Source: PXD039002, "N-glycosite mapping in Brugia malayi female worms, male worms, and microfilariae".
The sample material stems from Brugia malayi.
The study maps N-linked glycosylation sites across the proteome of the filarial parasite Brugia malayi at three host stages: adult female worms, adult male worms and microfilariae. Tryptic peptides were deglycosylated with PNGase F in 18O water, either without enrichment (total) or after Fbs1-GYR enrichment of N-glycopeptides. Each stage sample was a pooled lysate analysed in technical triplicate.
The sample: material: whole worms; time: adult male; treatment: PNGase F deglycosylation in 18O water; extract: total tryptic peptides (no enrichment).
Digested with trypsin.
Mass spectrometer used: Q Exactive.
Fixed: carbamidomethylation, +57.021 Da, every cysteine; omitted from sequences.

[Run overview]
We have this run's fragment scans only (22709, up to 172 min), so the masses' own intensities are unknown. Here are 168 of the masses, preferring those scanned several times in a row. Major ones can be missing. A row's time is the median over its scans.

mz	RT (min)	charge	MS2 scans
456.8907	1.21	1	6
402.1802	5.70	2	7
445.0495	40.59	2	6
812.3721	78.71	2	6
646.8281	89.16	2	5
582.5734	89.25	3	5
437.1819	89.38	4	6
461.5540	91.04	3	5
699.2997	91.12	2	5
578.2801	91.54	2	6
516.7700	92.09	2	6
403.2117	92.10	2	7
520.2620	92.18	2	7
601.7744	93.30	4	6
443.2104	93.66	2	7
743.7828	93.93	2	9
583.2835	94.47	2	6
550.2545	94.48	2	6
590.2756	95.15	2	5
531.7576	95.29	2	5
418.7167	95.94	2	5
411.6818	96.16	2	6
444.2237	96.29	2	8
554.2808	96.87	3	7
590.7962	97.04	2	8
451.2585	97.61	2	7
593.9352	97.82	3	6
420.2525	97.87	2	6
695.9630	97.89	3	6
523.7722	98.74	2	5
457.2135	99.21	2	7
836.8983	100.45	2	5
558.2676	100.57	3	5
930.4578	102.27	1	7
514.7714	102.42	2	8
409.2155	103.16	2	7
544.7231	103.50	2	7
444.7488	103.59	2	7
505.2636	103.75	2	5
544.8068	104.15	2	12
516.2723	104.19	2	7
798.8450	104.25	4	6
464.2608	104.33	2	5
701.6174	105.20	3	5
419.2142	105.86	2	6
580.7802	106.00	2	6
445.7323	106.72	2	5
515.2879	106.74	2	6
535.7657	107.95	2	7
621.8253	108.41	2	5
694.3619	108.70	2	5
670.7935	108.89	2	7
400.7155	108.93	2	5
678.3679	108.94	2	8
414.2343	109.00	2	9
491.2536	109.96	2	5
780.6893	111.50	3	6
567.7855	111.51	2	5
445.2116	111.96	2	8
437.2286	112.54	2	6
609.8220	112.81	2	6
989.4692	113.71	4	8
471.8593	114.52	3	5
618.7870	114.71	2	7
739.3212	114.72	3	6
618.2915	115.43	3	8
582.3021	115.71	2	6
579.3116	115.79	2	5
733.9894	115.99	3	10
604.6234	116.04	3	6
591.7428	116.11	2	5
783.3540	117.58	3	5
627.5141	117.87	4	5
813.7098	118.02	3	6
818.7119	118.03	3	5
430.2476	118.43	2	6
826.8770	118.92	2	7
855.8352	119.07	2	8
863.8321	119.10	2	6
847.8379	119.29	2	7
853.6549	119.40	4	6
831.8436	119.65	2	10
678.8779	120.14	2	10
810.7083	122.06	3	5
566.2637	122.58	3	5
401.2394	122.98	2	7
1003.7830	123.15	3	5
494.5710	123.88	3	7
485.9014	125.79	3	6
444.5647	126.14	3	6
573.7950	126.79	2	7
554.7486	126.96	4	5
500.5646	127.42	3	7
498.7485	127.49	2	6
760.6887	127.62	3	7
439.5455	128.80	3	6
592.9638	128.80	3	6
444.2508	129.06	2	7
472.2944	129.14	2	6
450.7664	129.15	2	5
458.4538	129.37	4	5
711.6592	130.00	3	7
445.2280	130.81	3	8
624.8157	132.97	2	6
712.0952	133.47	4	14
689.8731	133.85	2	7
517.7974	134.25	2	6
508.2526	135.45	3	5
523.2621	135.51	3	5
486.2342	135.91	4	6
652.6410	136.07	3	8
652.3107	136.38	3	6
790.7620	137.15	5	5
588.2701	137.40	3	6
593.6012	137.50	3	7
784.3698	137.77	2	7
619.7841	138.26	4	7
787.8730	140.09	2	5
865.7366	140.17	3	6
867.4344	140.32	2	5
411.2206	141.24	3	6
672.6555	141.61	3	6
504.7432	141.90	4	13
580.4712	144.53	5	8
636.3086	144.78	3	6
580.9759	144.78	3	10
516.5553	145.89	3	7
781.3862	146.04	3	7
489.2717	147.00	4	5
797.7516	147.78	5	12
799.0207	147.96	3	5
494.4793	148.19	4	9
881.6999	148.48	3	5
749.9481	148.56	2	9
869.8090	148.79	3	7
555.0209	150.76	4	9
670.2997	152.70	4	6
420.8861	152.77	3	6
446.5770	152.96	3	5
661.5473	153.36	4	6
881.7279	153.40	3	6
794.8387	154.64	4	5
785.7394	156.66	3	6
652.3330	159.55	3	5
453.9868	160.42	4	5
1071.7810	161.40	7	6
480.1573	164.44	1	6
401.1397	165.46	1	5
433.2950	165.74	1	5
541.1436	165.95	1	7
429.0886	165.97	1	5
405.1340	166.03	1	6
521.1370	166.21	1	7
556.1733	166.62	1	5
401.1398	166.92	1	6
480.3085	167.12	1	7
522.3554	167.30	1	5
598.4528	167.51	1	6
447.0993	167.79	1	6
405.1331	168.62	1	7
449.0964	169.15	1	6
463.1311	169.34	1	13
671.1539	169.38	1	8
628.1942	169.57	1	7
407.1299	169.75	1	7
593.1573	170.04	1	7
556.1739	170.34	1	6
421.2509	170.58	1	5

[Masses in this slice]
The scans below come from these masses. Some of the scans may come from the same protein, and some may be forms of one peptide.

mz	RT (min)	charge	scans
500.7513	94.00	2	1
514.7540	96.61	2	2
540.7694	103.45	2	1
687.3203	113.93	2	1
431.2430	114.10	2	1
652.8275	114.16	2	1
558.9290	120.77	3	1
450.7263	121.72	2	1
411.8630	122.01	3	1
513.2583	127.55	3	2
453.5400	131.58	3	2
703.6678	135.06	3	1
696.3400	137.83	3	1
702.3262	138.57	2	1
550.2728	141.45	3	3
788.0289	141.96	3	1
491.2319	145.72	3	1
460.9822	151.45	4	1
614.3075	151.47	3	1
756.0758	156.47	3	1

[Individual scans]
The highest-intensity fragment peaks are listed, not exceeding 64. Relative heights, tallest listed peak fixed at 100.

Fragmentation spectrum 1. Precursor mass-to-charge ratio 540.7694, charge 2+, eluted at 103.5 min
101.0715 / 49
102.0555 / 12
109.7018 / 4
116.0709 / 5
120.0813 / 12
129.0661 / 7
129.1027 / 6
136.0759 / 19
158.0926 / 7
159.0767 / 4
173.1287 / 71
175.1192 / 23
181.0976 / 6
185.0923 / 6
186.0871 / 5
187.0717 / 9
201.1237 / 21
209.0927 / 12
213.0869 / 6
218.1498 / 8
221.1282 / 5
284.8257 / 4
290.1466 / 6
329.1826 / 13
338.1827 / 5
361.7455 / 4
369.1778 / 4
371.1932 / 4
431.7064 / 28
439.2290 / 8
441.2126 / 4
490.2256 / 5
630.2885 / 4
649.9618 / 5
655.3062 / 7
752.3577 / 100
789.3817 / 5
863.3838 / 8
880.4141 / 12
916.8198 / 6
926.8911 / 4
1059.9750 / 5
First choice: SLQPDTTYR (almost certain)
Protein: Fibronectin type III domain containing protein (Bm4801, A0A7I4KJM1)
Annotated peaks: 101.0715 = Q immonium, 136.0759 = Y immonium, 158.0926 = y1-NH3, 173.1287 = a2, 175.1192 = y1, 185.0923 = internal PD-CO, 201.1237 = b2, 213.0869 = internal PD, 329.1826 = b3, 338.1827 = y2, 431.7064 = y7-H2O^2, 439.2290 = y3, 655.3062 = y5, 752.3577 = y6, 863.3838 = y7-NH3, 880.4141 = y7

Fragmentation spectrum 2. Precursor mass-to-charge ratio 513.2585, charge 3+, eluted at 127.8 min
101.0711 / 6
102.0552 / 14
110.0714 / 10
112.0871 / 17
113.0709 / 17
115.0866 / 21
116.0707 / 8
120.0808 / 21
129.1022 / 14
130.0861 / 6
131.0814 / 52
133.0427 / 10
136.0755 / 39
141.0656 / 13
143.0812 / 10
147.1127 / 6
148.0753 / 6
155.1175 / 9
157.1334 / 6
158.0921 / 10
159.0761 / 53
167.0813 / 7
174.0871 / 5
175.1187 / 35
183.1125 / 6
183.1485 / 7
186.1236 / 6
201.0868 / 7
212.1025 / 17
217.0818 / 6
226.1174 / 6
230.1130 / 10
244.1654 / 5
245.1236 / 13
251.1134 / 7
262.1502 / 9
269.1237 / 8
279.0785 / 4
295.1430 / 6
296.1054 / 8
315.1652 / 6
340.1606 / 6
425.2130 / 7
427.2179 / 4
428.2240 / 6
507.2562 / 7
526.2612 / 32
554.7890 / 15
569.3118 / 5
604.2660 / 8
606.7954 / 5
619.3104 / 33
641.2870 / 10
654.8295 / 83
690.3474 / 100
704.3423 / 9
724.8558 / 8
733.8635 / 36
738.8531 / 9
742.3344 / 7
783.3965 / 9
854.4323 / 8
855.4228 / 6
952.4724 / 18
First choice: ASAAERPLTDTYSR (almost certain)
Protein: Fibronectin type III domain containing protein (Bm4801, A0A7I4KJM1)
Annotated peaks: 102.0552 = E immonium, 112.0871 = R-NH3 immonium, 115.0866 = internal AA-CO, 131.0814 = a2, 136.0755 = Y immonium, 141.0656 = b2-H2O, 143.0812 = internal AA, 158.0921 = y1-NH3, 159.0761 = b2, 175.1187 = y1, 201.0868 = internal AE, 212.1025 = b3-H2O, 217.0818 = internal TD, 230.1130 = b3, 245.1236 = y2-NH3, 262.1502 = y2, 425.2130 = y3, 427.2179 = internal PLTD, 428.2240 = internal AAER, 507.2562 = p-H2O^3, 526.2612 = y4, 554.7890 = y9^2, 619.3104 = y10^2, 641.2870 = y5, 654.8295 = y11^2, 690.3474 = y12^2, 724.8558 = y13-H2O^2, 733.8635 = y13^2, 742.3344 = y6, 855.4228 = y7, 952.4724 = y8

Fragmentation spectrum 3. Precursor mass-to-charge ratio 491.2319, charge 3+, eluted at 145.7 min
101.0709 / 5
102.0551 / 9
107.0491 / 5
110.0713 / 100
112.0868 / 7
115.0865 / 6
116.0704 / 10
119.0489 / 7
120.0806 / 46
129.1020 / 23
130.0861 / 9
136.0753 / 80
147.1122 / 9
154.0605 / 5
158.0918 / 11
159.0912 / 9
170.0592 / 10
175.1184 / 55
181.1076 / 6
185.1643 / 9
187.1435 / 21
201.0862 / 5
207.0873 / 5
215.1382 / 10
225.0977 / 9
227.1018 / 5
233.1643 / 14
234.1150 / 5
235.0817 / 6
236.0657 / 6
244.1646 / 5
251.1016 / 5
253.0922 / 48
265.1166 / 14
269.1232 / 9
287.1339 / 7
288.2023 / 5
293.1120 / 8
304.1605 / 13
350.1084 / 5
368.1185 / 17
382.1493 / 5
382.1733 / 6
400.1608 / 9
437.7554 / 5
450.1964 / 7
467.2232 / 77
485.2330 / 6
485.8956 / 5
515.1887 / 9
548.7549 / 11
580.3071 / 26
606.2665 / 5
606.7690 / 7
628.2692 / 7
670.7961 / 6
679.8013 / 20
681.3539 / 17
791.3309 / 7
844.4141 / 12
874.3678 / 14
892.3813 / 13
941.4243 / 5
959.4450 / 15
First choice: LFDHDYTIYER (almost certain)
Protein: Bm2602 (Bm2602, A0A1I9GDE1)
Annotated peaks: 102.0551 = E immonium, 110.0713 = H immonium, 112.0868 = R-NH3 immonium, 120.0806 = F immonium, 136.0753 = Y immonium, 158.0918 = y1-NH3, 175.1184 = y1, 187.1435 = internal TI-CO, 215.1382 = internal TI, 225.0977 = internal DH-CO, 233.1643 = a2, 234.1150 = y3^2, 253.0922 = internal DH, 265.1166 = internal YT, 287.1339 = y2-NH3, 293.1120 = internal YE, 304.1605 = y2, 368.1185 = internal DHD, 400.1608 = internal FDH, 450.1964 = y3-NH3, 467.2232 = y3, 485.2330 = p-H2O^3, 515.1887 = internal FDHD, 548.7549 = y8^2, 580.3071 = y4, 606.2665 = y9^2, 606.7690 = y9^2 13C, 628.2692 = b5, 670.7961 = y10-H2O^2, 679.8013 = y10^2, 681.3539 = y5, 791.3309 = b6, 844.4141 = y6, 874.3678 = b7-H2O, 892.3813 = b7, 941.4243 = y7-H2O, 959.4450 = y7

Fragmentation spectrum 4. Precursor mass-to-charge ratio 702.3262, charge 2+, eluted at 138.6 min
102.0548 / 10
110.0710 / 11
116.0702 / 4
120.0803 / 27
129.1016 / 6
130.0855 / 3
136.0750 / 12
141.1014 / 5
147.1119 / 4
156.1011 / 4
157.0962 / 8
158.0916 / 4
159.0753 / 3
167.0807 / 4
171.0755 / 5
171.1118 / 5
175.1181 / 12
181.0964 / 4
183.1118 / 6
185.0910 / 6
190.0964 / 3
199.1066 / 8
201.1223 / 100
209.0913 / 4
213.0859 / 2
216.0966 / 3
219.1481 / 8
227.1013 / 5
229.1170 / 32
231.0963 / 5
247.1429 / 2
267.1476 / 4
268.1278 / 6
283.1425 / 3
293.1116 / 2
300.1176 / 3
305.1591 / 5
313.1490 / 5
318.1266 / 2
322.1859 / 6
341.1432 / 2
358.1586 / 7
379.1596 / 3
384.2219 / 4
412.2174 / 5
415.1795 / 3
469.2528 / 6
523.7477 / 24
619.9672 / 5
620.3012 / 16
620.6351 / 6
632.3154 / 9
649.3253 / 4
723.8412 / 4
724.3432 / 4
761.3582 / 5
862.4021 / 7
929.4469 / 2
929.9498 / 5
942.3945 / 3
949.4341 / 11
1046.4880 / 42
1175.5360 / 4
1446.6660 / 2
First choice: DLEPSTEYFFR (almost certain)
Protein: Fibronectin type III domain containing protein (Bm4801, A0A7I4KJM1)
Annotated peaks: 102.0548 = E immonium, 120.0803 = F immonium, 136.0750 = Y immonium, 157.0962 = internal PS-CO, 158.0916 = y1-NH3, 167.0807 = internal PS-H2O, 175.1181 = y1, 185.0910 = internal PS, 199.1066 = internal EP-CO, 201.1223 = a2, 209.0913 = internal EP-H2O, 213.0859 = internal TE-H2O, 227.1013 = internal EP, 229.1170 = b2, 231.0963 = internal TE, 293.1116 = internal EY, 300.1176 = internal STE-H2O, 305.1591 = y2-NH3, 318.1266 = internal STE, 322.1859 = y2, 358.1586 = b3, 415.1795 = internal EPST, 469.2528 = y3, 523.7477 = y8^2, 632.3154 = y4, 761.3582 = y5, 862.4021 = y6, 949.4341 = y7, 1046.4880 = y8, 1175.5360 = y9

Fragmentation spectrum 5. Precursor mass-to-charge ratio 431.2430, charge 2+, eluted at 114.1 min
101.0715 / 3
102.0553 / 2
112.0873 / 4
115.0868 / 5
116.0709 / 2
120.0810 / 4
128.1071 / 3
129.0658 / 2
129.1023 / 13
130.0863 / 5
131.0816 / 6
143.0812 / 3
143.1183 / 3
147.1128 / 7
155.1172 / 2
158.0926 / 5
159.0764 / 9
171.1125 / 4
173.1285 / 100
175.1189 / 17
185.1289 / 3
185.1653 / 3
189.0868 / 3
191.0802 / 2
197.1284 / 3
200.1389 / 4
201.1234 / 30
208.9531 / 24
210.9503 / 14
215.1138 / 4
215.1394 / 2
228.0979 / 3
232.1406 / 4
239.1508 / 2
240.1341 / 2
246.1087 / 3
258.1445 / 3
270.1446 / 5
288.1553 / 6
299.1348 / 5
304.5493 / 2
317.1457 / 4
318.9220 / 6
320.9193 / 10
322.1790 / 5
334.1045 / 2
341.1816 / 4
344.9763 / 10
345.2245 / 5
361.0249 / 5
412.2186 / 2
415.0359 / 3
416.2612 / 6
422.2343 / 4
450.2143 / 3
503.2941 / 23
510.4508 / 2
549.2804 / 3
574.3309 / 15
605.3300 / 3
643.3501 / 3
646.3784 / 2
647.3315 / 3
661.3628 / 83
First choice: SLSASALGR (almost certain)
Protein: Fibronectin type III domain containing protein (Bm4801, A0A7I4KJM1)
Annotated peaks: 112.0873 = R-NH3 immonium, 131.0816 = internal SA-CO, 143.1183 = internal LG-CO, 158.0926 = y1-NH3, 159.0764 = internal SA, 171.1125 = internal LG, 173.1285 = a2, 175.1189 = y1, 185.1289 = internal AL, 201.1234 = b2, 215.1138 = y2-NH3, 228.0979 = internal SAS-H2O, 232.1406 = y2, 246.1087 = internal SAS, 270.1446 = b3-H2O, 288.1553 = b3, 317.1457 = internal SASA, 322.1790 = y7-H2O^2, 341.1816 = b4-H2O, 345.2245 = y3, 416.2612 = y4, 422.2343 = p-H2O^2, 503.2941 = y5, 574.3309 = y6, 643.3501 = y7-H2O, 661.3628 = y7

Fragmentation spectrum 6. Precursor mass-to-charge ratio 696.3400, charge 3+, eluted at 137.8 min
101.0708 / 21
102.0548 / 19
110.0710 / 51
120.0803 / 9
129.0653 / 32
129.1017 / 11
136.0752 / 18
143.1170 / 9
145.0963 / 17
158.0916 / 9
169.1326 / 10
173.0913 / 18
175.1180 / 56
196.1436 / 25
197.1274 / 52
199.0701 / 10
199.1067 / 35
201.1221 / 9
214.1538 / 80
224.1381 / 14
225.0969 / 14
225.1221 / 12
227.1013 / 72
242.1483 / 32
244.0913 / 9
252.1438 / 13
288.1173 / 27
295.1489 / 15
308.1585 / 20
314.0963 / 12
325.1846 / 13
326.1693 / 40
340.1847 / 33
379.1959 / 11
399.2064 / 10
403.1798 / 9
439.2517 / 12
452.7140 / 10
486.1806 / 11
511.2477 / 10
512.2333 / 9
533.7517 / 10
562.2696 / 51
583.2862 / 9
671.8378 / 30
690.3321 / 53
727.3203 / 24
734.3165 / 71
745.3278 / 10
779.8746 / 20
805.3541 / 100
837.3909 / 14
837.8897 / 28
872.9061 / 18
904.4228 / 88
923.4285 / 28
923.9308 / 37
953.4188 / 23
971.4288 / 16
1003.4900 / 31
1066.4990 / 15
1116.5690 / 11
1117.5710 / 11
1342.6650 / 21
First choice: QITADSEPELVVAGDYSHR (almost certain)
Protein: BMA-DPF-4 (bma-dpf-4, A0A0K0J8Y7)
Annotated peaks: 101.0708 = a1, 102.0548 = E immonium, 110.0710 = H immonium, 129.0653 = internal AG, 136.0752 = Y immonium, 145.0963 = internal TA-CO, 158.0916 = y1-NH3, 173.0913 = internal TA, 175.1180 = y1, 199.1067 = internal EP-CO, 214.1538 = a2, 224.1381 = b2-H2O, 225.0969 = internal SH, 225.1221 = b2-NH3, 227.1013 = internal EP, 242.1483 = b2, 244.0913 = internal AGD, 288.1173 = internal TAD, 295.1489 = y2-NH3, 325.1846 = b3-H2O, 326.1693 = b3-NH3, 340.1847 = internal PEL, 399.2064 = y3, 403.1798 = y7^2, 439.2517 = internal PELV, 452.7140 = y8^2, 511.2477 = b5-H2O, 512.2333 = b5-NH3, 562.2696 = y4, 671.8378 = y12^2, 690.3321 = p-H2O^3, 727.3203 = b7-H2O, 734.3165 = y6, 745.3278 = b7, 779.8746 = y14^2, 805.3541 = y7, 837.3909 = y15^2, 837.8897 = y15^2 13C, 872.9061 = y16^2, 904.4228 = y8, 923.4285 = y17^2, 923.9308 = y17^2 13C, 953.4188 = b9-H2O, 971.4288 = b9, 1003.4900 = y9, 1066.4990 = b10-H2O, 1116.5690 = y10, 1117.5710 = y10 13C, 1342.6650 = y12

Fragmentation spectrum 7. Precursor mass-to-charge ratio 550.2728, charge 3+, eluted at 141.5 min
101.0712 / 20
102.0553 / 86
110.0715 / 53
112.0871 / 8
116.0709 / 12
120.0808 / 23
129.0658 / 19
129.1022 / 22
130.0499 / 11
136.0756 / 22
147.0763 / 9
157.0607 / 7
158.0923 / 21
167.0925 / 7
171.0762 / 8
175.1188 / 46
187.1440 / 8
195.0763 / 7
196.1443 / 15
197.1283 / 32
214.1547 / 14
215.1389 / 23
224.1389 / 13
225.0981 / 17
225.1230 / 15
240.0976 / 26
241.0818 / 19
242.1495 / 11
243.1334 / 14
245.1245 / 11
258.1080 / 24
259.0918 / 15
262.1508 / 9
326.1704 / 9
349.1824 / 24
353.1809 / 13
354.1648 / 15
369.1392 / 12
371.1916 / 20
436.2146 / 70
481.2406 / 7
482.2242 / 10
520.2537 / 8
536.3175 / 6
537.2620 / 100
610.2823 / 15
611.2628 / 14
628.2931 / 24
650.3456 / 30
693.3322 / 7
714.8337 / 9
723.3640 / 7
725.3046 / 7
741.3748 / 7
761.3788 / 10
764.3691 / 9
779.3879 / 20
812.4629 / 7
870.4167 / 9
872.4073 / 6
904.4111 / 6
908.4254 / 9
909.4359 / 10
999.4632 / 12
First choice: QLEQELEELTSSSR (almost certain)
Protein: Fibronectin type III domain containing protein (Bm4801, A0A7I4KJM1)
Annotated peaks: 101.0712 = a1, 102.0553 = E immonium, 112.0871 = R-NH3 immonium, 158.0923 = y1-NH3, 175.1188 = y1, 187.1440 = internal LT-CO, 197.1283 = internal LT-H2O, 214.1547 = a2, 215.1389 = internal LT, 224.1389 = b2-H2O, 225.1230 = b2-NH3, 240.0976 = internal EQ-H2O, 241.0818 = internal EE-H2O, 242.1495 = b2, 243.1334 = internal LE, 245.1245 = y2-NH3, 258.1080 = internal EQ, 259.0918 = internal EE, 262.1508 = y2, 349.1824 = y3, 353.1809 = b3-H2O, 354.1648 = b3-NH3, 371.1916 = b3, 436.2146 = y4, 481.2406 = b4-H2O, 482.2242 = b4-NH3, 537.2620 = y5, 610.2823 = b5-H2O, 611.2628 = b5-NH3, 628.2931 = b5, 650.3456 = y6, 723.3640 = b6-H2O, 741.3748 = b6, 761.3788 = y7-H2O, 779.3879 = y7, 870.4167 = b7, 908.4254 = y8, 909.4359 = y8 13C, 999.4632 = b8

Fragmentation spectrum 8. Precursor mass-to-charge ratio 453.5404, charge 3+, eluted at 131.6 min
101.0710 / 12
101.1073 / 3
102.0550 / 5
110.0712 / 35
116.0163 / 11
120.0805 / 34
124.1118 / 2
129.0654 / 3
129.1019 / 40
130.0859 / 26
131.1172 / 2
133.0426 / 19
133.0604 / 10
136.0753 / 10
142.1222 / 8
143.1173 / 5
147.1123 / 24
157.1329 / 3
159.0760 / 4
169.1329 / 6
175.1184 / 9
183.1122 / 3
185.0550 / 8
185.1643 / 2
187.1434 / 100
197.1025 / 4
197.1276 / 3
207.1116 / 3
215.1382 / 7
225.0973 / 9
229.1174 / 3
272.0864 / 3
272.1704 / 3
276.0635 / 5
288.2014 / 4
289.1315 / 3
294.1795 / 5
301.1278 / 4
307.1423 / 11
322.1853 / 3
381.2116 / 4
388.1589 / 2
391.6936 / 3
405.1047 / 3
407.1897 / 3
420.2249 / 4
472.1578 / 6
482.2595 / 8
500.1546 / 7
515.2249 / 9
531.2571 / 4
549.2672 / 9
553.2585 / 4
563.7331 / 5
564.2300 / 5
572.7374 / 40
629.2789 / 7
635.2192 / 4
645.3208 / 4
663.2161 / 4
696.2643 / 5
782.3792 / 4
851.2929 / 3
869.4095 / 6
First choice: TIDCSHYTSFK (almost certain)
Protein: BMA-DPF-4 (bma-dpf-4, A0A0K0J8Y7)
Annotated peaks: 101.1073 = K immonium, 110.0712 = H immonium, 120.0805 = F immonium, 129.1019 = y1-H2O, 130.0859 = y1-NH3, 133.0426 = C(cam) immonium, 136.0753 = Y immonium, 147.1123 = y1, 187.1434 = a2, 197.1025 = internal SH-CO, 197.1276 = b2-H2O, 215.1382 = b2, 225.0973 = internal SH, 229.1174 = internal ID, 276.0635 = internal DC, 294.1795 = y2, 301.1278 = internal HY, 381.2116 = y3, 388.1589 = internal SHY, 391.6936 = y6^2, 482.2595 = y4, 500.1546 = internal DCSH, 515.2249 = y8^2, 563.7331 = y9-H2O^2, 564.2300 = y9-NH3^2, 572.7374 = y9^2, 629.2789 = y10^2, 645.3208 = y5, 782.3792 = y6, 869.4095 = y7
Probably co-isolated: KYDECIELCK (3+, m/z 453.21): 307.1423 = y2, 407.1897 = b3, 420.2249 = y3, 549.2672 = y4, 696.2643 = b5

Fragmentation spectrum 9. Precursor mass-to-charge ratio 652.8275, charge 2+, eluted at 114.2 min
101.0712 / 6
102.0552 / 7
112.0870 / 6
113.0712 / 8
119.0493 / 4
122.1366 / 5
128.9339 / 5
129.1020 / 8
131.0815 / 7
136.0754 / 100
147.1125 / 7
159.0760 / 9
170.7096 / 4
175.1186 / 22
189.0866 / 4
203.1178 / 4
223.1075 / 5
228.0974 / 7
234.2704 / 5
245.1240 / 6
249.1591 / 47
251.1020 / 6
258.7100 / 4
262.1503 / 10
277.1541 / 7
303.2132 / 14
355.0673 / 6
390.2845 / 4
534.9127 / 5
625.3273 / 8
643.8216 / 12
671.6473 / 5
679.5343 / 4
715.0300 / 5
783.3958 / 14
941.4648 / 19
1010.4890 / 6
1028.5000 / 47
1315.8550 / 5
First choice: LYSGTGTSYISR (almost certain)
Protein: Fibronectin type III domain containing protein (Bm4801, A0A7I4KJM1)
Annotated peaks: 112.0870 = R-NH3 immonium, 131.0815 = internal GT-CO, 136.0754 = Y immonium, 159.0760 = internal GT, 175.1186 = y1, 189.0866 = internal TS, 223.1075 = internal YS-CO, 245.1240 = y2-NH3, 249.1591 = a2, 251.1020 = internal YS, 262.1503 = y2, 277.1541 = b2, 625.3273 = y5, 643.8216 = p-H2O^2, 783.3958 = y7, 941.4648 = y9, 1010.4890 = y10-H2O, 1028.5000 = y10

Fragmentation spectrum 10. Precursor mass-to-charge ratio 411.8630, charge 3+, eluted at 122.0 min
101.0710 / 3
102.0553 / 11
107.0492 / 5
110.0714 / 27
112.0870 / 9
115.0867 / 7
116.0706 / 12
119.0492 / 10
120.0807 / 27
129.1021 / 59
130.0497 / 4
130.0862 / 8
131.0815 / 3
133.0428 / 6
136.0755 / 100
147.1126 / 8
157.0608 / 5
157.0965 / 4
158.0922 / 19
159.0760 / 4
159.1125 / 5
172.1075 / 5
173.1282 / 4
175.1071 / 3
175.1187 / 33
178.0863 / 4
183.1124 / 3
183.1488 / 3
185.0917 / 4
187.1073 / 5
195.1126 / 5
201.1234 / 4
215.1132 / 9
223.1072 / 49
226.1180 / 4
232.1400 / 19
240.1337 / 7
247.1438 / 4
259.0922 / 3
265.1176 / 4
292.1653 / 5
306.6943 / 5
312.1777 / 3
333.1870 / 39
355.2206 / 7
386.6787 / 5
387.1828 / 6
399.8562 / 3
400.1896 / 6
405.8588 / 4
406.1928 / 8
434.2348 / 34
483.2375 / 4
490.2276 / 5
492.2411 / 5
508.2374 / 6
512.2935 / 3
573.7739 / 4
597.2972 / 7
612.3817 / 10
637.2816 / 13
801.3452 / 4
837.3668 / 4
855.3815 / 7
First choice: SYKEEYTTGR (almost certain)
Protein: Fibronectin type III domain containing protein (Bm4801, A0A7I4KJM1)
Annotated peaks: 102.0553 = E immonium, 112.0870 = R-NH3 immonium, 131.0815 = internal TG-CO, 136.0755 = Y immonium, 158.0922 = y1-NH3, 159.0760 = internal TG, 175.1187 = y1, 215.1132 = y2-NH3, 223.1072 = a2, 232.1400 = y2, 259.0922 = internal EE, 265.1176 = internal YT, 292.1653 = internal YK, 333.1870 = y3, 405.8588 = p-H2O^3, 434.2348 = y4, 483.2375 = y8-H2O^2, 490.2276 = b4-H2O, 492.2411 = y8^2, 508.2374 = b4, 573.7739 = y9^2, 597.2972 = y5, 637.2816 = b5, 837.3668 = y7-H2O, 855.3815 = y7

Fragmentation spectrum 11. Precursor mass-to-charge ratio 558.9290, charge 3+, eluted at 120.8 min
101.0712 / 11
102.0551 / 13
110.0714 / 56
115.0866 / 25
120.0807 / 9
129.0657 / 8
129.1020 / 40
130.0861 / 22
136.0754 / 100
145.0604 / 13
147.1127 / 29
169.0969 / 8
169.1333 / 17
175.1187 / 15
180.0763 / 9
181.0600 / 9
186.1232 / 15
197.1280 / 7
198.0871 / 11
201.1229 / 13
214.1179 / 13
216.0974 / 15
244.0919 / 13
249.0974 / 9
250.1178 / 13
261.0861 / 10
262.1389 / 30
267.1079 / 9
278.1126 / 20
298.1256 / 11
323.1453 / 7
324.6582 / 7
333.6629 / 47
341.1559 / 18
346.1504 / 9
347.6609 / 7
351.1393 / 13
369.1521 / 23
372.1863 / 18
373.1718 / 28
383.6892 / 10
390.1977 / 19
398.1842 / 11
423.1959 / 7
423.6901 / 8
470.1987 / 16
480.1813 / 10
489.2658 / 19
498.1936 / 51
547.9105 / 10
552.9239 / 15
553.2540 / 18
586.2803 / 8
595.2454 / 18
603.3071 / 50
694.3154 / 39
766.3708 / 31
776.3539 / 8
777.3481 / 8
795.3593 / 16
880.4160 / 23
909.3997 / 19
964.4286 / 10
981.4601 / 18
First choice: SGSHEPVTNYNVQDK (almost certain)
Protein: Fibronectin type III domain containing protein (Bm4801, A0A7I4KJM1)
Annotated peaks: 101.0712 = Q immonium, 102.0551 = E immonium, 110.0714 = H immonium, 129.1020 = y1-H2O, 130.0861 = y1-NH3, 136.0754 = Y immonium, 145.0604 = b2, 147.1127 = y1, 169.1333 = internal PV-CO, 186.1232 = internal NV-CO, 197.1280 = internal PV, 198.0871 = internal TN-H2O, 201.1229 = internal VT, 214.1179 = internal NV, 216.0974 = internal TN, 244.0919 = internal QD, 249.0974 = internal HE-H2O, 250.1178 = internal NY-CO, 262.1389 = y2, 267.1079 = internal HE, 278.1126 = internal NY, 298.1256 = b6^2, 341.1559 = a4, 347.6609 = b7^2, 351.1393 = b4-H2O, 369.1521 = b4, 372.1863 = y3-H2O, 373.1718 = y3-NH3, 383.6892 = y6^2, 390.1977 = y3, 398.1842 = b8^2, 470.1987 = a5, 480.1813 = b5-H2O, 489.2658 = y4, 498.1936 = b5, 552.9239 = p-H2O^3, 553.2540 = p-NH3^3, 586.2803 = y5-NH3, 595.2454 = b6, 603.3071 = y5, 694.3154 = b7, 766.3708 = y6, 777.3481 = b8-H2O, 795.3593 = b8, 880.4160 = y7, 909.3997 = b9, 964.4286 = y8-NH3, 981.4601 = y8

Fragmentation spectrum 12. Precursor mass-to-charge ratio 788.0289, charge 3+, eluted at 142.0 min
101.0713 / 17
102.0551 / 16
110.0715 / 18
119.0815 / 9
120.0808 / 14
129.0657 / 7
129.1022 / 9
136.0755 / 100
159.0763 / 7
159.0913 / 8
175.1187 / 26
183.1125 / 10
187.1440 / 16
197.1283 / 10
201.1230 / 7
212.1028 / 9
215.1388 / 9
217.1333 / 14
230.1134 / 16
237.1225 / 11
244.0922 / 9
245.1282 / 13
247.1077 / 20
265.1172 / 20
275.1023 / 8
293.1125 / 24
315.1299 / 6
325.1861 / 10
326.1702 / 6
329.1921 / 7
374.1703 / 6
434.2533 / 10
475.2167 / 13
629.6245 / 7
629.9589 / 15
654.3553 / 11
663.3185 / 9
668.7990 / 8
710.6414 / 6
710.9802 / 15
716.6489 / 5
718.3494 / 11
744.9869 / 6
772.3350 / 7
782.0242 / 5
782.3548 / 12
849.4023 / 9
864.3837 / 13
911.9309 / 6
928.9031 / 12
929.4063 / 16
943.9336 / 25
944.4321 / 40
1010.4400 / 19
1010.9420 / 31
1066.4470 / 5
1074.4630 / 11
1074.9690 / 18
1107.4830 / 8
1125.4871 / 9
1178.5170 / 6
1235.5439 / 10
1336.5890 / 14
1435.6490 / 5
First choice: ITQYEYEVTGAEEWNDMKR (almost certain)
Protein: Fibronectin type III domain containing protein (Bm4801, A0A7I4KJM1)
Annotated peaks: 101.0713 = Q immonium, 102.0551 = E immonium, 129.0657 = internal GA, 136.0755 = Y immonium, 159.0763 = internal TG, 159.0913 = W immonium, 175.1187 = y1, 183.1125 = internal VT-H2O, 187.1440 = a2, 197.1283 = b2-H2O, 201.1230 = internal VT, 212.1028 = internal TQ-H2O, 215.1388 = b2, 230.1134 = internal TQ, 265.1172 = internal YE-CO, 275.1023 = internal YE-H2O, 293.1125 = internal YE, 325.1861 = b3-H2O, 326.1702 = b3-NH3, 434.2533 = y3, 663.3185 = y5, 668.7990 = y11^2, 716.6489 = y17^3, 782.0242 = p-H2O^3, 782.3548 = p-NH3^3, 849.4023 = y6, 864.3837 = y14^2, 928.9031 = y15^2, 929.4063 = y15^2 13C, 1010.4400 = y16^2, 1010.9420 = y16^2 13C, 1074.4630 = y17^2, 1074.9690 = y17^2 13C, 1107.4830 = y8, 1178.5170 = y9, 1235.5439 = y10, 1336.5890 = y11, 1435.6490 = y12

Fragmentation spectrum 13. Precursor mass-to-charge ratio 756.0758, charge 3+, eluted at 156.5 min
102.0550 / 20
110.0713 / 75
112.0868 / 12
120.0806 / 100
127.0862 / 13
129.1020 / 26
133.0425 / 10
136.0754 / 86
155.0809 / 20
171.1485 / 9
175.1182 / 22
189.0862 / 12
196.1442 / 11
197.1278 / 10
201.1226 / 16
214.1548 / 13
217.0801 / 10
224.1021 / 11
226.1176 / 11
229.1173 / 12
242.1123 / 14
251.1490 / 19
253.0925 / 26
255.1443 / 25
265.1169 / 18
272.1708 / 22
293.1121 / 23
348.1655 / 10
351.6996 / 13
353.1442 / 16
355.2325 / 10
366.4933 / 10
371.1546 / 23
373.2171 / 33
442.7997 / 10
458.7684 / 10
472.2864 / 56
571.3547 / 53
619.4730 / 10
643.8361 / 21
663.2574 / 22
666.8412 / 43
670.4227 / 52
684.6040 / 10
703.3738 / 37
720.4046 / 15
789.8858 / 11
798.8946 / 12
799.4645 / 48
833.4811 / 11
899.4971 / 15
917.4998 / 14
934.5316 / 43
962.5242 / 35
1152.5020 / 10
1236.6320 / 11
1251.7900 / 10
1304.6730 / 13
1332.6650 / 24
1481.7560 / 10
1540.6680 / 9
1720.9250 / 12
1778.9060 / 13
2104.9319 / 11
First choice: QILLHDLTPGSEYEVVVTPR (almost certain)
Protein: Fibronectin type III domain containing protein (Bm4801, A0A7I4KJM1)
Annotated peaks: 102.0550 = E immonium, 110.0713 = H immonium, 112.0868 = R-NH3 immonium, 127.0862 = internal PG-CO, 136.0754 = Y immonium, 155.0809 = internal PG, 175.1182 = y1, 189.0862 = internal SE-CO, 201.1226 = internal VT, 214.1548 = a2, 217.0801 = internal SE, 224.1021 = internal PGS-H2O, 229.1173 = internal DL, 242.1123 = internal PGS, 251.1490 = internal LH, 253.0925 = internal HD, 255.1443 = y2-NH3, 265.1169 = internal EY-CO, 272.1708 = y2, 293.1121 = internal EY, 351.6996 = b6-H2O^2, 355.2325 = b3, 371.1546 = internal PGSE, 373.2171 = y3, 458.7684 = b8-H2O^2, 472.2864 = y4, 571.3547 = y5, 643.8361 = b12-H2O^2, 663.2574 = internal PGSEYE, 666.8412 = y12^2, 670.4227 = y6, 703.3738 = b6-NH3, 720.4046 = b6, 789.8858 = b14-H2O^2, 798.8946 = b14^2, 799.4645 = y7, 833.4811 = b7, 917.4998 = b8-NH3, 934.5316 = b8, 962.5242 = y8, 1304.6730 = b12, 1332.6650 = y12

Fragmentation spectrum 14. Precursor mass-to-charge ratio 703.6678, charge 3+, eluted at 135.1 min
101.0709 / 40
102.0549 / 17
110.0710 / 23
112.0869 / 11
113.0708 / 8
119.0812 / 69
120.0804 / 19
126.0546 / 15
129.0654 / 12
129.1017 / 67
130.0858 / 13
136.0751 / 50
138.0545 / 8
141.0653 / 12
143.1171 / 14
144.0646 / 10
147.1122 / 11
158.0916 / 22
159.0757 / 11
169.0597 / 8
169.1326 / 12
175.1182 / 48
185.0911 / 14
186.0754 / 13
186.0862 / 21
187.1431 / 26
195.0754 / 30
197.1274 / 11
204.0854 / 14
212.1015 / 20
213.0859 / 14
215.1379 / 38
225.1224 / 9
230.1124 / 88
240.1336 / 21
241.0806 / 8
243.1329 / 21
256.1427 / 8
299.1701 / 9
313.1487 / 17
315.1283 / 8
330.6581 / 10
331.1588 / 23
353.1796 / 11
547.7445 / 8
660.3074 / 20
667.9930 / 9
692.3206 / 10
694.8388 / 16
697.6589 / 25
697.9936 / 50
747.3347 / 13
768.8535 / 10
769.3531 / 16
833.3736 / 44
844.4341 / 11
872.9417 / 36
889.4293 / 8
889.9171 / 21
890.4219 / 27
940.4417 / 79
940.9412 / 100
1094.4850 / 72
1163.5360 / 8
First choice: TQTIEEGQKPSYSPWSDR (highly likely)
Protein: Fibronectin type III domain containing protein (Bm4801, A0A7I4KJM1)
Annotated peaks: 101.0709 = Q immonium, 102.0549 = E immonium, 112.0869 = R-NH3 immonium, 136.0751 = Y immonium, 158.0916 = y1-NH3, 175.1182 = y1, 185.0911 = internal PS, 186.0862 = internal GQ, 187.1431 = internal TI-CO, 197.1274 = internal TI-H2O, 212.1015 = b2-H2O, 213.0859 = b2-NH3, 215.1379 = internal TI, 225.1224 = internal IE-H2O, 230.1124 = b2, 243.1329 = internal IE, 313.1487 = b3-H2O, 315.1283 = internal EGQ, 330.6581 = y5^2, 331.1588 = b3, 547.7445 = y9^2, 660.3074 = y5, 697.6589 = p-H2O^3, 697.9936 = p-NH3^3, 747.3347 = y6, 768.8535 = y13^2, 769.3531 = y13^2 13C, 833.3736 = y14^2, 889.9171 = y15^2, 890.4219 = y15^2 13C, 940.4417 = y16^2, 940.9412 = y16^2 13C, 1094.4850 = y9

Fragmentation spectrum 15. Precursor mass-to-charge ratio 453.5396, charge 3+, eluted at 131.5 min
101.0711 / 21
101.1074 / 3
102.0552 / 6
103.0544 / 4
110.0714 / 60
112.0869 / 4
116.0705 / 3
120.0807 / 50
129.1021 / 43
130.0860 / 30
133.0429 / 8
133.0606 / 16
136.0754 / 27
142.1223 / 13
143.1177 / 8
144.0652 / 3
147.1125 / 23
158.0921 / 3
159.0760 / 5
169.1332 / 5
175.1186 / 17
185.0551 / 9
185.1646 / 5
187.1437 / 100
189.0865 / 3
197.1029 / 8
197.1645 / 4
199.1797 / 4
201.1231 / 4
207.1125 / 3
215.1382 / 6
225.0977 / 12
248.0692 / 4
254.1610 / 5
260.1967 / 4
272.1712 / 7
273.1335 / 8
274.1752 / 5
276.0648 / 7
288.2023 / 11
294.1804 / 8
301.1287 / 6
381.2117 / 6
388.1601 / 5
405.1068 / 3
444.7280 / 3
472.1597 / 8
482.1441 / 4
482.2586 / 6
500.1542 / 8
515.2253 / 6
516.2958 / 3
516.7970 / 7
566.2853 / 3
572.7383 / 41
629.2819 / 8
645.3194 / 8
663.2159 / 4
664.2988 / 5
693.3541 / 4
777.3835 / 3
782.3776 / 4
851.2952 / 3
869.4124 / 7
Same precursor as scan 8 and at about the same time. The peaks in common include scan 8's y3, y4, y5, y6, y7, y8^2, y9^2 and y10^2.
First choice: TIDCSHYTSFK (almost certain)
Protein: BMA-DPF-4 (bma-dpf-4, A0A0K0J8Y7)
Annotated peaks: 101.1074 = K immonium, 110.0714 = H immonium, 120.0807 = F immonium, 129.1021 = y1-H2O, 130.0860 = y1-NH3, 133.0429 = C(cam) immonium, 136.0754 = Y immonium, 147.1125 = y1, 187.1437 = a2, 189.0865 = internal TS, 197.1029 = internal SH-CO, 215.1382 = b2, 225.0977 = internal SH, 248.0692 = internal CS, 273.1335 = internal HY-CO, 276.0648 = internal DC, 294.1804 = y2, 301.1287 = internal HY, 381.2117 = y3, 388.1601 = internal SHY, 482.2586 = y4, 500.1542 = internal DCSH, 515.2253 = y8^2, 572.7383 = y9^2, 629.2819 = y10^2, 645.3194 = y5, 782.3776 = y6, 869.4124 = y7

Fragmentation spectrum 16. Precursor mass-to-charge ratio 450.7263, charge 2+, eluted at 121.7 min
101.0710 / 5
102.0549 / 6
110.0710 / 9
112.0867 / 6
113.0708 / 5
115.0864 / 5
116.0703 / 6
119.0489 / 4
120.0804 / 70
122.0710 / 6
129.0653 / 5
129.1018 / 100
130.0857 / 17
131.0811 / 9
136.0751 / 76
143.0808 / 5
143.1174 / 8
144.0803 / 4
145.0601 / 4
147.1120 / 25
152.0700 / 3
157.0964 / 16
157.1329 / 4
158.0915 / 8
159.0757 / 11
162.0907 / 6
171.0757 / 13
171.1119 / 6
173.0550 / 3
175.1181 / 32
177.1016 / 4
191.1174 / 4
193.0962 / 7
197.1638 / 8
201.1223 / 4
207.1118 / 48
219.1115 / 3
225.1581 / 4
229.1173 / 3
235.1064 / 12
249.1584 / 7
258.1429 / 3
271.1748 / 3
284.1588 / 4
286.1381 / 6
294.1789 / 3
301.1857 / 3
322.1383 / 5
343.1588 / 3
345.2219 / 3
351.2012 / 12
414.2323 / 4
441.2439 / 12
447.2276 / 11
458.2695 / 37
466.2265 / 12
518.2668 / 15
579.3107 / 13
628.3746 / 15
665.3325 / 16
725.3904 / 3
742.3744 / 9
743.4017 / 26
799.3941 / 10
First choice: TGYIDGFK (almost certain)
Protein: Fibronectin type III domain containing protein (Bm4801, A0A7I4KJM1)
Annotated peaks: 120.0804 = F immonium, 129.1018 = y1-H2O, 130.0857 = y1-NH3, 131.0811 = a2, 136.0751 = Y immonium, 147.1120 = y1, 159.0757 = b2, 286.1381 = internal IDG, 294.1789 = y2, 322.1383 = b3, 351.2012 = y3, 466.2265 = y4, 579.3107 = y5, 742.3744 = y6, 799.3941 = y7

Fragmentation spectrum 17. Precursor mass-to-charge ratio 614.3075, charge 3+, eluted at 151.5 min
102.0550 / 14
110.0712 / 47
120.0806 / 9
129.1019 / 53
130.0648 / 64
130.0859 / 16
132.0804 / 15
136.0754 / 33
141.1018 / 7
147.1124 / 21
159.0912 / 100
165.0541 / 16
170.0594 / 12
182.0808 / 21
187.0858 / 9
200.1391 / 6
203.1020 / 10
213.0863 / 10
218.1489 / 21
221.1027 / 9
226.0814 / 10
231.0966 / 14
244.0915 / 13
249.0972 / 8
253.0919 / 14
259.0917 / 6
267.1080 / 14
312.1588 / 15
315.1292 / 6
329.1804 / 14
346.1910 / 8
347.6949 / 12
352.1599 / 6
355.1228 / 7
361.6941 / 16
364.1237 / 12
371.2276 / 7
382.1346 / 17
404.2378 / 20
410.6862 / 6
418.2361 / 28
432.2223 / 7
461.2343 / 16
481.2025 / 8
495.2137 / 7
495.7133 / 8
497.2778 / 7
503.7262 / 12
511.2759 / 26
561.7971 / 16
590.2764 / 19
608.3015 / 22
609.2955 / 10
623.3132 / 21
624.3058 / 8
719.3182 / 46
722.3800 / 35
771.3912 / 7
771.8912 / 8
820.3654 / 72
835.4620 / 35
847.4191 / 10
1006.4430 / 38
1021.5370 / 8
First choice: LKEHDVIWTEENEAK (almost certain)
Protein: Fibronectin type III domain containing protein (Bm4801, A0A7I4KJM1)
Annotated peaks: 102.0550 = E immonium, 110.0712 = H immonium, 129.1019 = y1-H2O, 130.0859 = y1-NH3, 147.1124 = y1, 159.0912 = W immonium, 200.1391 = y2-H2O, 203.1020 = internal TE-CO, 213.0863 = internal TE-H2O, 218.1489 = y2, 226.0814 = internal EN-H2O, 231.0966 = internal TE, 244.0915 = internal EN, 249.0972 = internal EH-H2O, 253.0919 = internal HD, 259.0917 = internal EE, 267.1080 = internal EH, 312.1588 = b5^2, 315.1292 = internal NEA, 329.1804 = y3-H2O, 352.1599 = internal HDV, 361.6941 = b6^2, 364.1237 = internal EHD-H2O, 371.2276 = b3, 382.1346 = internal EHD, 410.6862 = y7^2, 418.2361 = b7^2, 461.2343 = y4, 481.2025 = internal EHDV, 495.2137 = y8-NH3^2, 495.7133 = y8-NH3^2 13C, 503.7262 = y8^2, 511.2759 = b8^2, 561.7971 = b9^2, 590.2764 = y5, 608.3015 = p-H2O^3, 623.3132 = b5, 719.3182 = y6, 722.3800 = b6, 820.3654 = y7, 835.4620 = b7, 1006.4430 = y8, 1021.5370 = b8

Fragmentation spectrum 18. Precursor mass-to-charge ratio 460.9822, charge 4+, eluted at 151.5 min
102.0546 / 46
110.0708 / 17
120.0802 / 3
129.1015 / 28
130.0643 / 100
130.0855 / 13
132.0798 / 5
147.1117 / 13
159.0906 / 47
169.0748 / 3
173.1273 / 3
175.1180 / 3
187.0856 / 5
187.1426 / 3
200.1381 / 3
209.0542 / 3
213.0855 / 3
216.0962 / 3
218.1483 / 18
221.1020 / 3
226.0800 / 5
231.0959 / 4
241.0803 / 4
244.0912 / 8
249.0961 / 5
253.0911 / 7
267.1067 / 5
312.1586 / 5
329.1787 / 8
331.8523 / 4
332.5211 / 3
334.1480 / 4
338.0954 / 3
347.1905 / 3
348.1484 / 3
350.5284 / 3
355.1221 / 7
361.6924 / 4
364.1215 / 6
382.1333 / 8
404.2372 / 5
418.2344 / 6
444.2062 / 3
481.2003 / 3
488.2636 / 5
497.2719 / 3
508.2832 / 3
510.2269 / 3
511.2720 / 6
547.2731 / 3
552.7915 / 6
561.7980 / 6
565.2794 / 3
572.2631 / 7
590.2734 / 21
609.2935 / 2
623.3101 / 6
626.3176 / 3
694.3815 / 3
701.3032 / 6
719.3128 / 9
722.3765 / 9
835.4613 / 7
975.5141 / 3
Same neutral mass as scan 17, at another charge and at about the same time. The peaks in common include scan 17's b7, b7^2, b8^2, b9^2, y1, y2, y5 and y6.
First choice: LKEHDVIWTEENEAK (almost certain)
Protein: Fibronectin type III domain containing protein (Bm4801, A0A7I4KJM1)
Annotated peaks: 102.0546 = E immonium, 110.0708 = H immonium, 129.1015 = y1-H2O, 130.0855 = y1-NH3, 147.1117 = y1, 159.0906 = W immonium, 200.1381 = y2-H2O, 213.0855 = internal TE-H2O, 216.0962 = internal EN-CO, 218.1483 = y2, 226.0800 = internal EN-H2O, 231.0959 = internal TE, 244.0912 = internal EN, 249.0961 = internal EH-H2O, 253.0911 = internal HD, 267.1067 = internal EH, 312.1586 = b5^2, 329.1787 = y3-H2O, 347.1905 = y3, 361.6924 = b6^2, 364.1215 = internal EHD-H2O, 382.1333 = internal EHD, 418.2344 = b7^2, 444.2062 = y4-NH3, 481.2003 = internal EHDV, 508.2832 = b4, 510.2269 = internal KEHD, 511.2720 = b8^2, 552.7915 = b9-H2O^2, 561.7980 = b9^2, 572.2631 = y5-H2O, 590.2734 = y5, 623.3101 = b5, 626.3176 = b10^2, 694.3815 = a6, 701.3032 = y6-H2O, 719.3128 = y6, 722.3765 = b6, 835.4613 = b7

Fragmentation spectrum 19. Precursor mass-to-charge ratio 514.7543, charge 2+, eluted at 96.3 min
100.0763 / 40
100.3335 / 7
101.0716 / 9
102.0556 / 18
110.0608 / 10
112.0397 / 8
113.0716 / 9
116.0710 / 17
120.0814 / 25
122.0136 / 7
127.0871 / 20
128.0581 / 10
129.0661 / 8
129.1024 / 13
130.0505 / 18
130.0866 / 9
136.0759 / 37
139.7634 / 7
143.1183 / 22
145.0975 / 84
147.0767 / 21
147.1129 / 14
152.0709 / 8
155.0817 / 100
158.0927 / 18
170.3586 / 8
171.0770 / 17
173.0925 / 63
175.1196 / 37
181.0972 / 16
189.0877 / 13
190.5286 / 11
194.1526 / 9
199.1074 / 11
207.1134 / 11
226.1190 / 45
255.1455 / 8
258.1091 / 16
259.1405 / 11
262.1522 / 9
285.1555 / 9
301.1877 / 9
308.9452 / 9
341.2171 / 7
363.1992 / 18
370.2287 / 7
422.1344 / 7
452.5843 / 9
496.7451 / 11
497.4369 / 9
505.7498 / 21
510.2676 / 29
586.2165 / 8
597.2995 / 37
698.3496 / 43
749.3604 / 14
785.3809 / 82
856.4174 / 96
First choice: ATASTSFSTR (almost certain)
Protein: Fibronectin type III domain containing protein (Bm4801, A0A7I4KJM1)
Annotated peaks: 120.0814 = F immonium, 145.0975 = a2, 155.0817 = b2-H2O, 158.0927 = y1-NH3, 171.0770 = internal ST-H2O, 173.0925 = b2, 175.1196 = y1, 189.0877 = internal ST, 226.1190 = b3-H2O, 259.1405 = y2-NH3, 363.1992 = y3, 505.7498 = p-H2O^2, 510.2676 = y4, 597.2995 = y5, 698.3496 = y6, 785.3809 = y7, 856.4174 = y8

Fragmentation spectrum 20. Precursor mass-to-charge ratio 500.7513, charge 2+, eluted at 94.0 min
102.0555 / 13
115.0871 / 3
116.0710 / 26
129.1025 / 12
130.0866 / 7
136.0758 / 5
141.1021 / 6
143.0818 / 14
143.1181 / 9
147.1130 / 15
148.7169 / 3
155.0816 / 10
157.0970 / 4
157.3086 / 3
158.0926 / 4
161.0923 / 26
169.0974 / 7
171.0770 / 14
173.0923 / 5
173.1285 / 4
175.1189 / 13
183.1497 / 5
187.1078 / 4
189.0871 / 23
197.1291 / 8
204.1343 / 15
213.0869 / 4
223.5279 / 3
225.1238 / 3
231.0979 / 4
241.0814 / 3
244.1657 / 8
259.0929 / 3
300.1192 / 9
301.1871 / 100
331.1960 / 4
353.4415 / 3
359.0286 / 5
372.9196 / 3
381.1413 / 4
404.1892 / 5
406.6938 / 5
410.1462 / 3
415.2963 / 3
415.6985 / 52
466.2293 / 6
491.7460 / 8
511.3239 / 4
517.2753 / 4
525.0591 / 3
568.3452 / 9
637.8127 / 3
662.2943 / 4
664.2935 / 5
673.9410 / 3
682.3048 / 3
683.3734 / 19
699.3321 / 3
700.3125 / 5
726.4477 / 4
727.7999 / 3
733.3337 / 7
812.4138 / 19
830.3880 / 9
First choice: STEDGPIPGK (almost certain)
Protein: Fibronectin type III domain containing protein (Bm4801, A0A7I4KJM1)
Annotated peaks: 102.0555 = E immonium, 129.1025 = y1-H2O, 130.0866 = y1-NH3, 147.1130 = y1, 155.0816 = internal GP, 161.0923 = a2, 171.0770 = b2-H2O, 187.1078 = y2-NH3, 189.0871 = b2, 204.1343 = y2, 213.0869 = internal TE-H2O, 231.0979 = internal TE, 300.1192 = b3-H2O, 301.1871 = y3, 491.7460 = p-H2O^2, 511.3239 = y5, 568.3452 = y6, 682.3048 = b7-H2O, 683.3734 = y7, 700.3125 = b7, 812.4138 = y8

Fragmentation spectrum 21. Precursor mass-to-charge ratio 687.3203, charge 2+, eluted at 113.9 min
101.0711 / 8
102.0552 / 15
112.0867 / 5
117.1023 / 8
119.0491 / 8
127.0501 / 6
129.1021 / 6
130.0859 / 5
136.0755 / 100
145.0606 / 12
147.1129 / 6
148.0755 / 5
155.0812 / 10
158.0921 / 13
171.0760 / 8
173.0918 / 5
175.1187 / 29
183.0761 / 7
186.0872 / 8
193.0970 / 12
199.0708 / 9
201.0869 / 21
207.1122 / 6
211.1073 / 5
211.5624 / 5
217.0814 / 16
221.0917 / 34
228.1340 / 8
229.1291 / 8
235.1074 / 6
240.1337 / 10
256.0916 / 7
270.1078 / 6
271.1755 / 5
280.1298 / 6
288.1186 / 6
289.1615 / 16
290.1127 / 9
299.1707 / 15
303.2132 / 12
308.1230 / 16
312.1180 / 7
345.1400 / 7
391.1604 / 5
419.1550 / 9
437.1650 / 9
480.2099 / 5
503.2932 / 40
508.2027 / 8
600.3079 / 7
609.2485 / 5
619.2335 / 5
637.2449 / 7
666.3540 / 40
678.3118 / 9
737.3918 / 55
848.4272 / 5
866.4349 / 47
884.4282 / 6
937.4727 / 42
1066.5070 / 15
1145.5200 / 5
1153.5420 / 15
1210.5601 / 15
First choice: YGSEAEAYGSLAR (almost certain)
Protein: Fibronectin type III domain containing protein (Bm4801, A0A7I4KJM1)
Annotated peaks: 102.0552 = E immonium, 112.0867 = R-NH3 immonium, 127.0501 = internal GS-H2O, 136.0755 = Y immonium, 145.0606 = internal GS, 158.0921 = y1-NH3, 173.0918 = internal EA-CO, 175.1187 = y1, 183.0761 = internal EA-H2O, 193.0970 = a2, 199.0708 = internal SE-H2O, 201.0869 = internal EA, 207.1122 = internal AY-CO, 217.0814 = internal SE, 221.0917 = b2, 229.1291 = y2-NH3, 235.1074 = internal AY, 270.1078 = internal SEA-H2O, 280.1298 = a3, 288.1186 = internal SEA, 290.1127 = b3-H2O, 308.1230 = b3, 345.1400 = internal GSEA, 419.1550 = b4-H2O, 437.1650 = b4, 480.2099 = a5, 503.2932 = y5, 508.2027 = b5, 609.2485 = a6, 619.2335 = b6-H2O, 637.2449 = b6, 666.3540 = y6, 678.3118 = p-H2O^2, 737.3918 = y7, 848.4272 = y8-H2O, 866.4349 = y8, 937.4727 = y9, 1066.5070 = y10, 1153.5420 = y11, 1210.5601 = y12

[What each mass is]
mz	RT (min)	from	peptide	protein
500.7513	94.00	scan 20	STEDGPIPGK	Fibronectin type III domain containing protein (A0A7I4KJM1)
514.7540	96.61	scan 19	ATASTSFSTR	Fibronectin type III domain containing protein (A0A7I4KJM1)
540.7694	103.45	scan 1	SLQPDTTYR	Fibronectin type III domain containing protein (A0A7I4KJM1)
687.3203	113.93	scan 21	YGSEAEAYGSLAR	Fibronectin type III domain containing protein (A0A7I4KJM1)
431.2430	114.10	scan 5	SLSASALGR	Fibronectin type III domain containing protein (A0A7I4KJM1)
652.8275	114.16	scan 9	LYSGTGTSYISR	Fibronectin type III domain containing protein (A0A7I4KJM1)
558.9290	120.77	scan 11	SGSHEPVTNYNVQDK	Fibronectin type III domain containing protein (A0A7I4KJM1)
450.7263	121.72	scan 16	TGYIDGFK	Fibronectin type III domain containing protein (A0A7I4KJM1)
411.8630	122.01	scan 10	SYKEEYTTGR	Fibronectin type III domain containing protein (A0A7I4KJM1)
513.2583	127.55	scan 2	ASAAERPLTDTYSR	Fibronectin type III domain containing protein (A0A7I4KJM1)
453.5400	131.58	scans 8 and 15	TIDCSHYTSFK	bma-dpf-4
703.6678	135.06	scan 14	TQTIEEGQKPSYSPWSDR	Fibronectin type III domain containing protein (A0A7I4KJM1)
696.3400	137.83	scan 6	QITADSEPELVVAGDYSHR	bma-dpf-4
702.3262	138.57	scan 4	DLEPSTEYFFR	Fibronectin type III domain containing protein (A0A7I4KJM1)
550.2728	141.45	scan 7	QLEQELEELTSSSR	Fibronectin type III domain containing protein (A0A7I4KJM1)
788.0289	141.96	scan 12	ITQYEYEVTGAEEWNDMKR	Fibronectin type III domain containing protein (A0A7I4KJM1)
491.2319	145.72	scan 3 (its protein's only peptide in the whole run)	LFDHDYTIYER	Bm2602 (A0A1I9GDE1) (rests on one peptide)
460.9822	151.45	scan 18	LKEHDVIWTEENEAK	Fibronectin type III domain containing protein (A0A7I4KJM1)
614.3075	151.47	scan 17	LKEHDVIWTEENEAK	Fibronectin type III domain containing protein (A0A7I4KJM1)
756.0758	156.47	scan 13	QILLHDLTPGSEYEVVVTPR	Fibronectin type III domain containing protein (A0A7I4KJM1)

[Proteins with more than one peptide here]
- Scans 1, 2, 4, 5, 7, 9, 10, 11, 12, 13, 14, 16, 17, 18, 19, 20 and 21: 16 peptides of Fibronectin type III domain containing protein (Bm4801, A0A7I4KJM1). These scans cover residues 2892-2902, 3002-3019, 3077-3111, 3169-3187, 3312-3320, 3345-3354, 3688-3702, 4093-4100, 4169-4182, 4198-4210, 4214-4222, 4234-4259, 4379-4388 and 4410-4419 of its 4420 residues.
- Scans 6, 8 and 15: 2 peptides of BMA-DPF-4 (bma-dpf-4, A0A0K0J8Y7). These scans cover residues 105-123 and 303-313 of its 644 residues.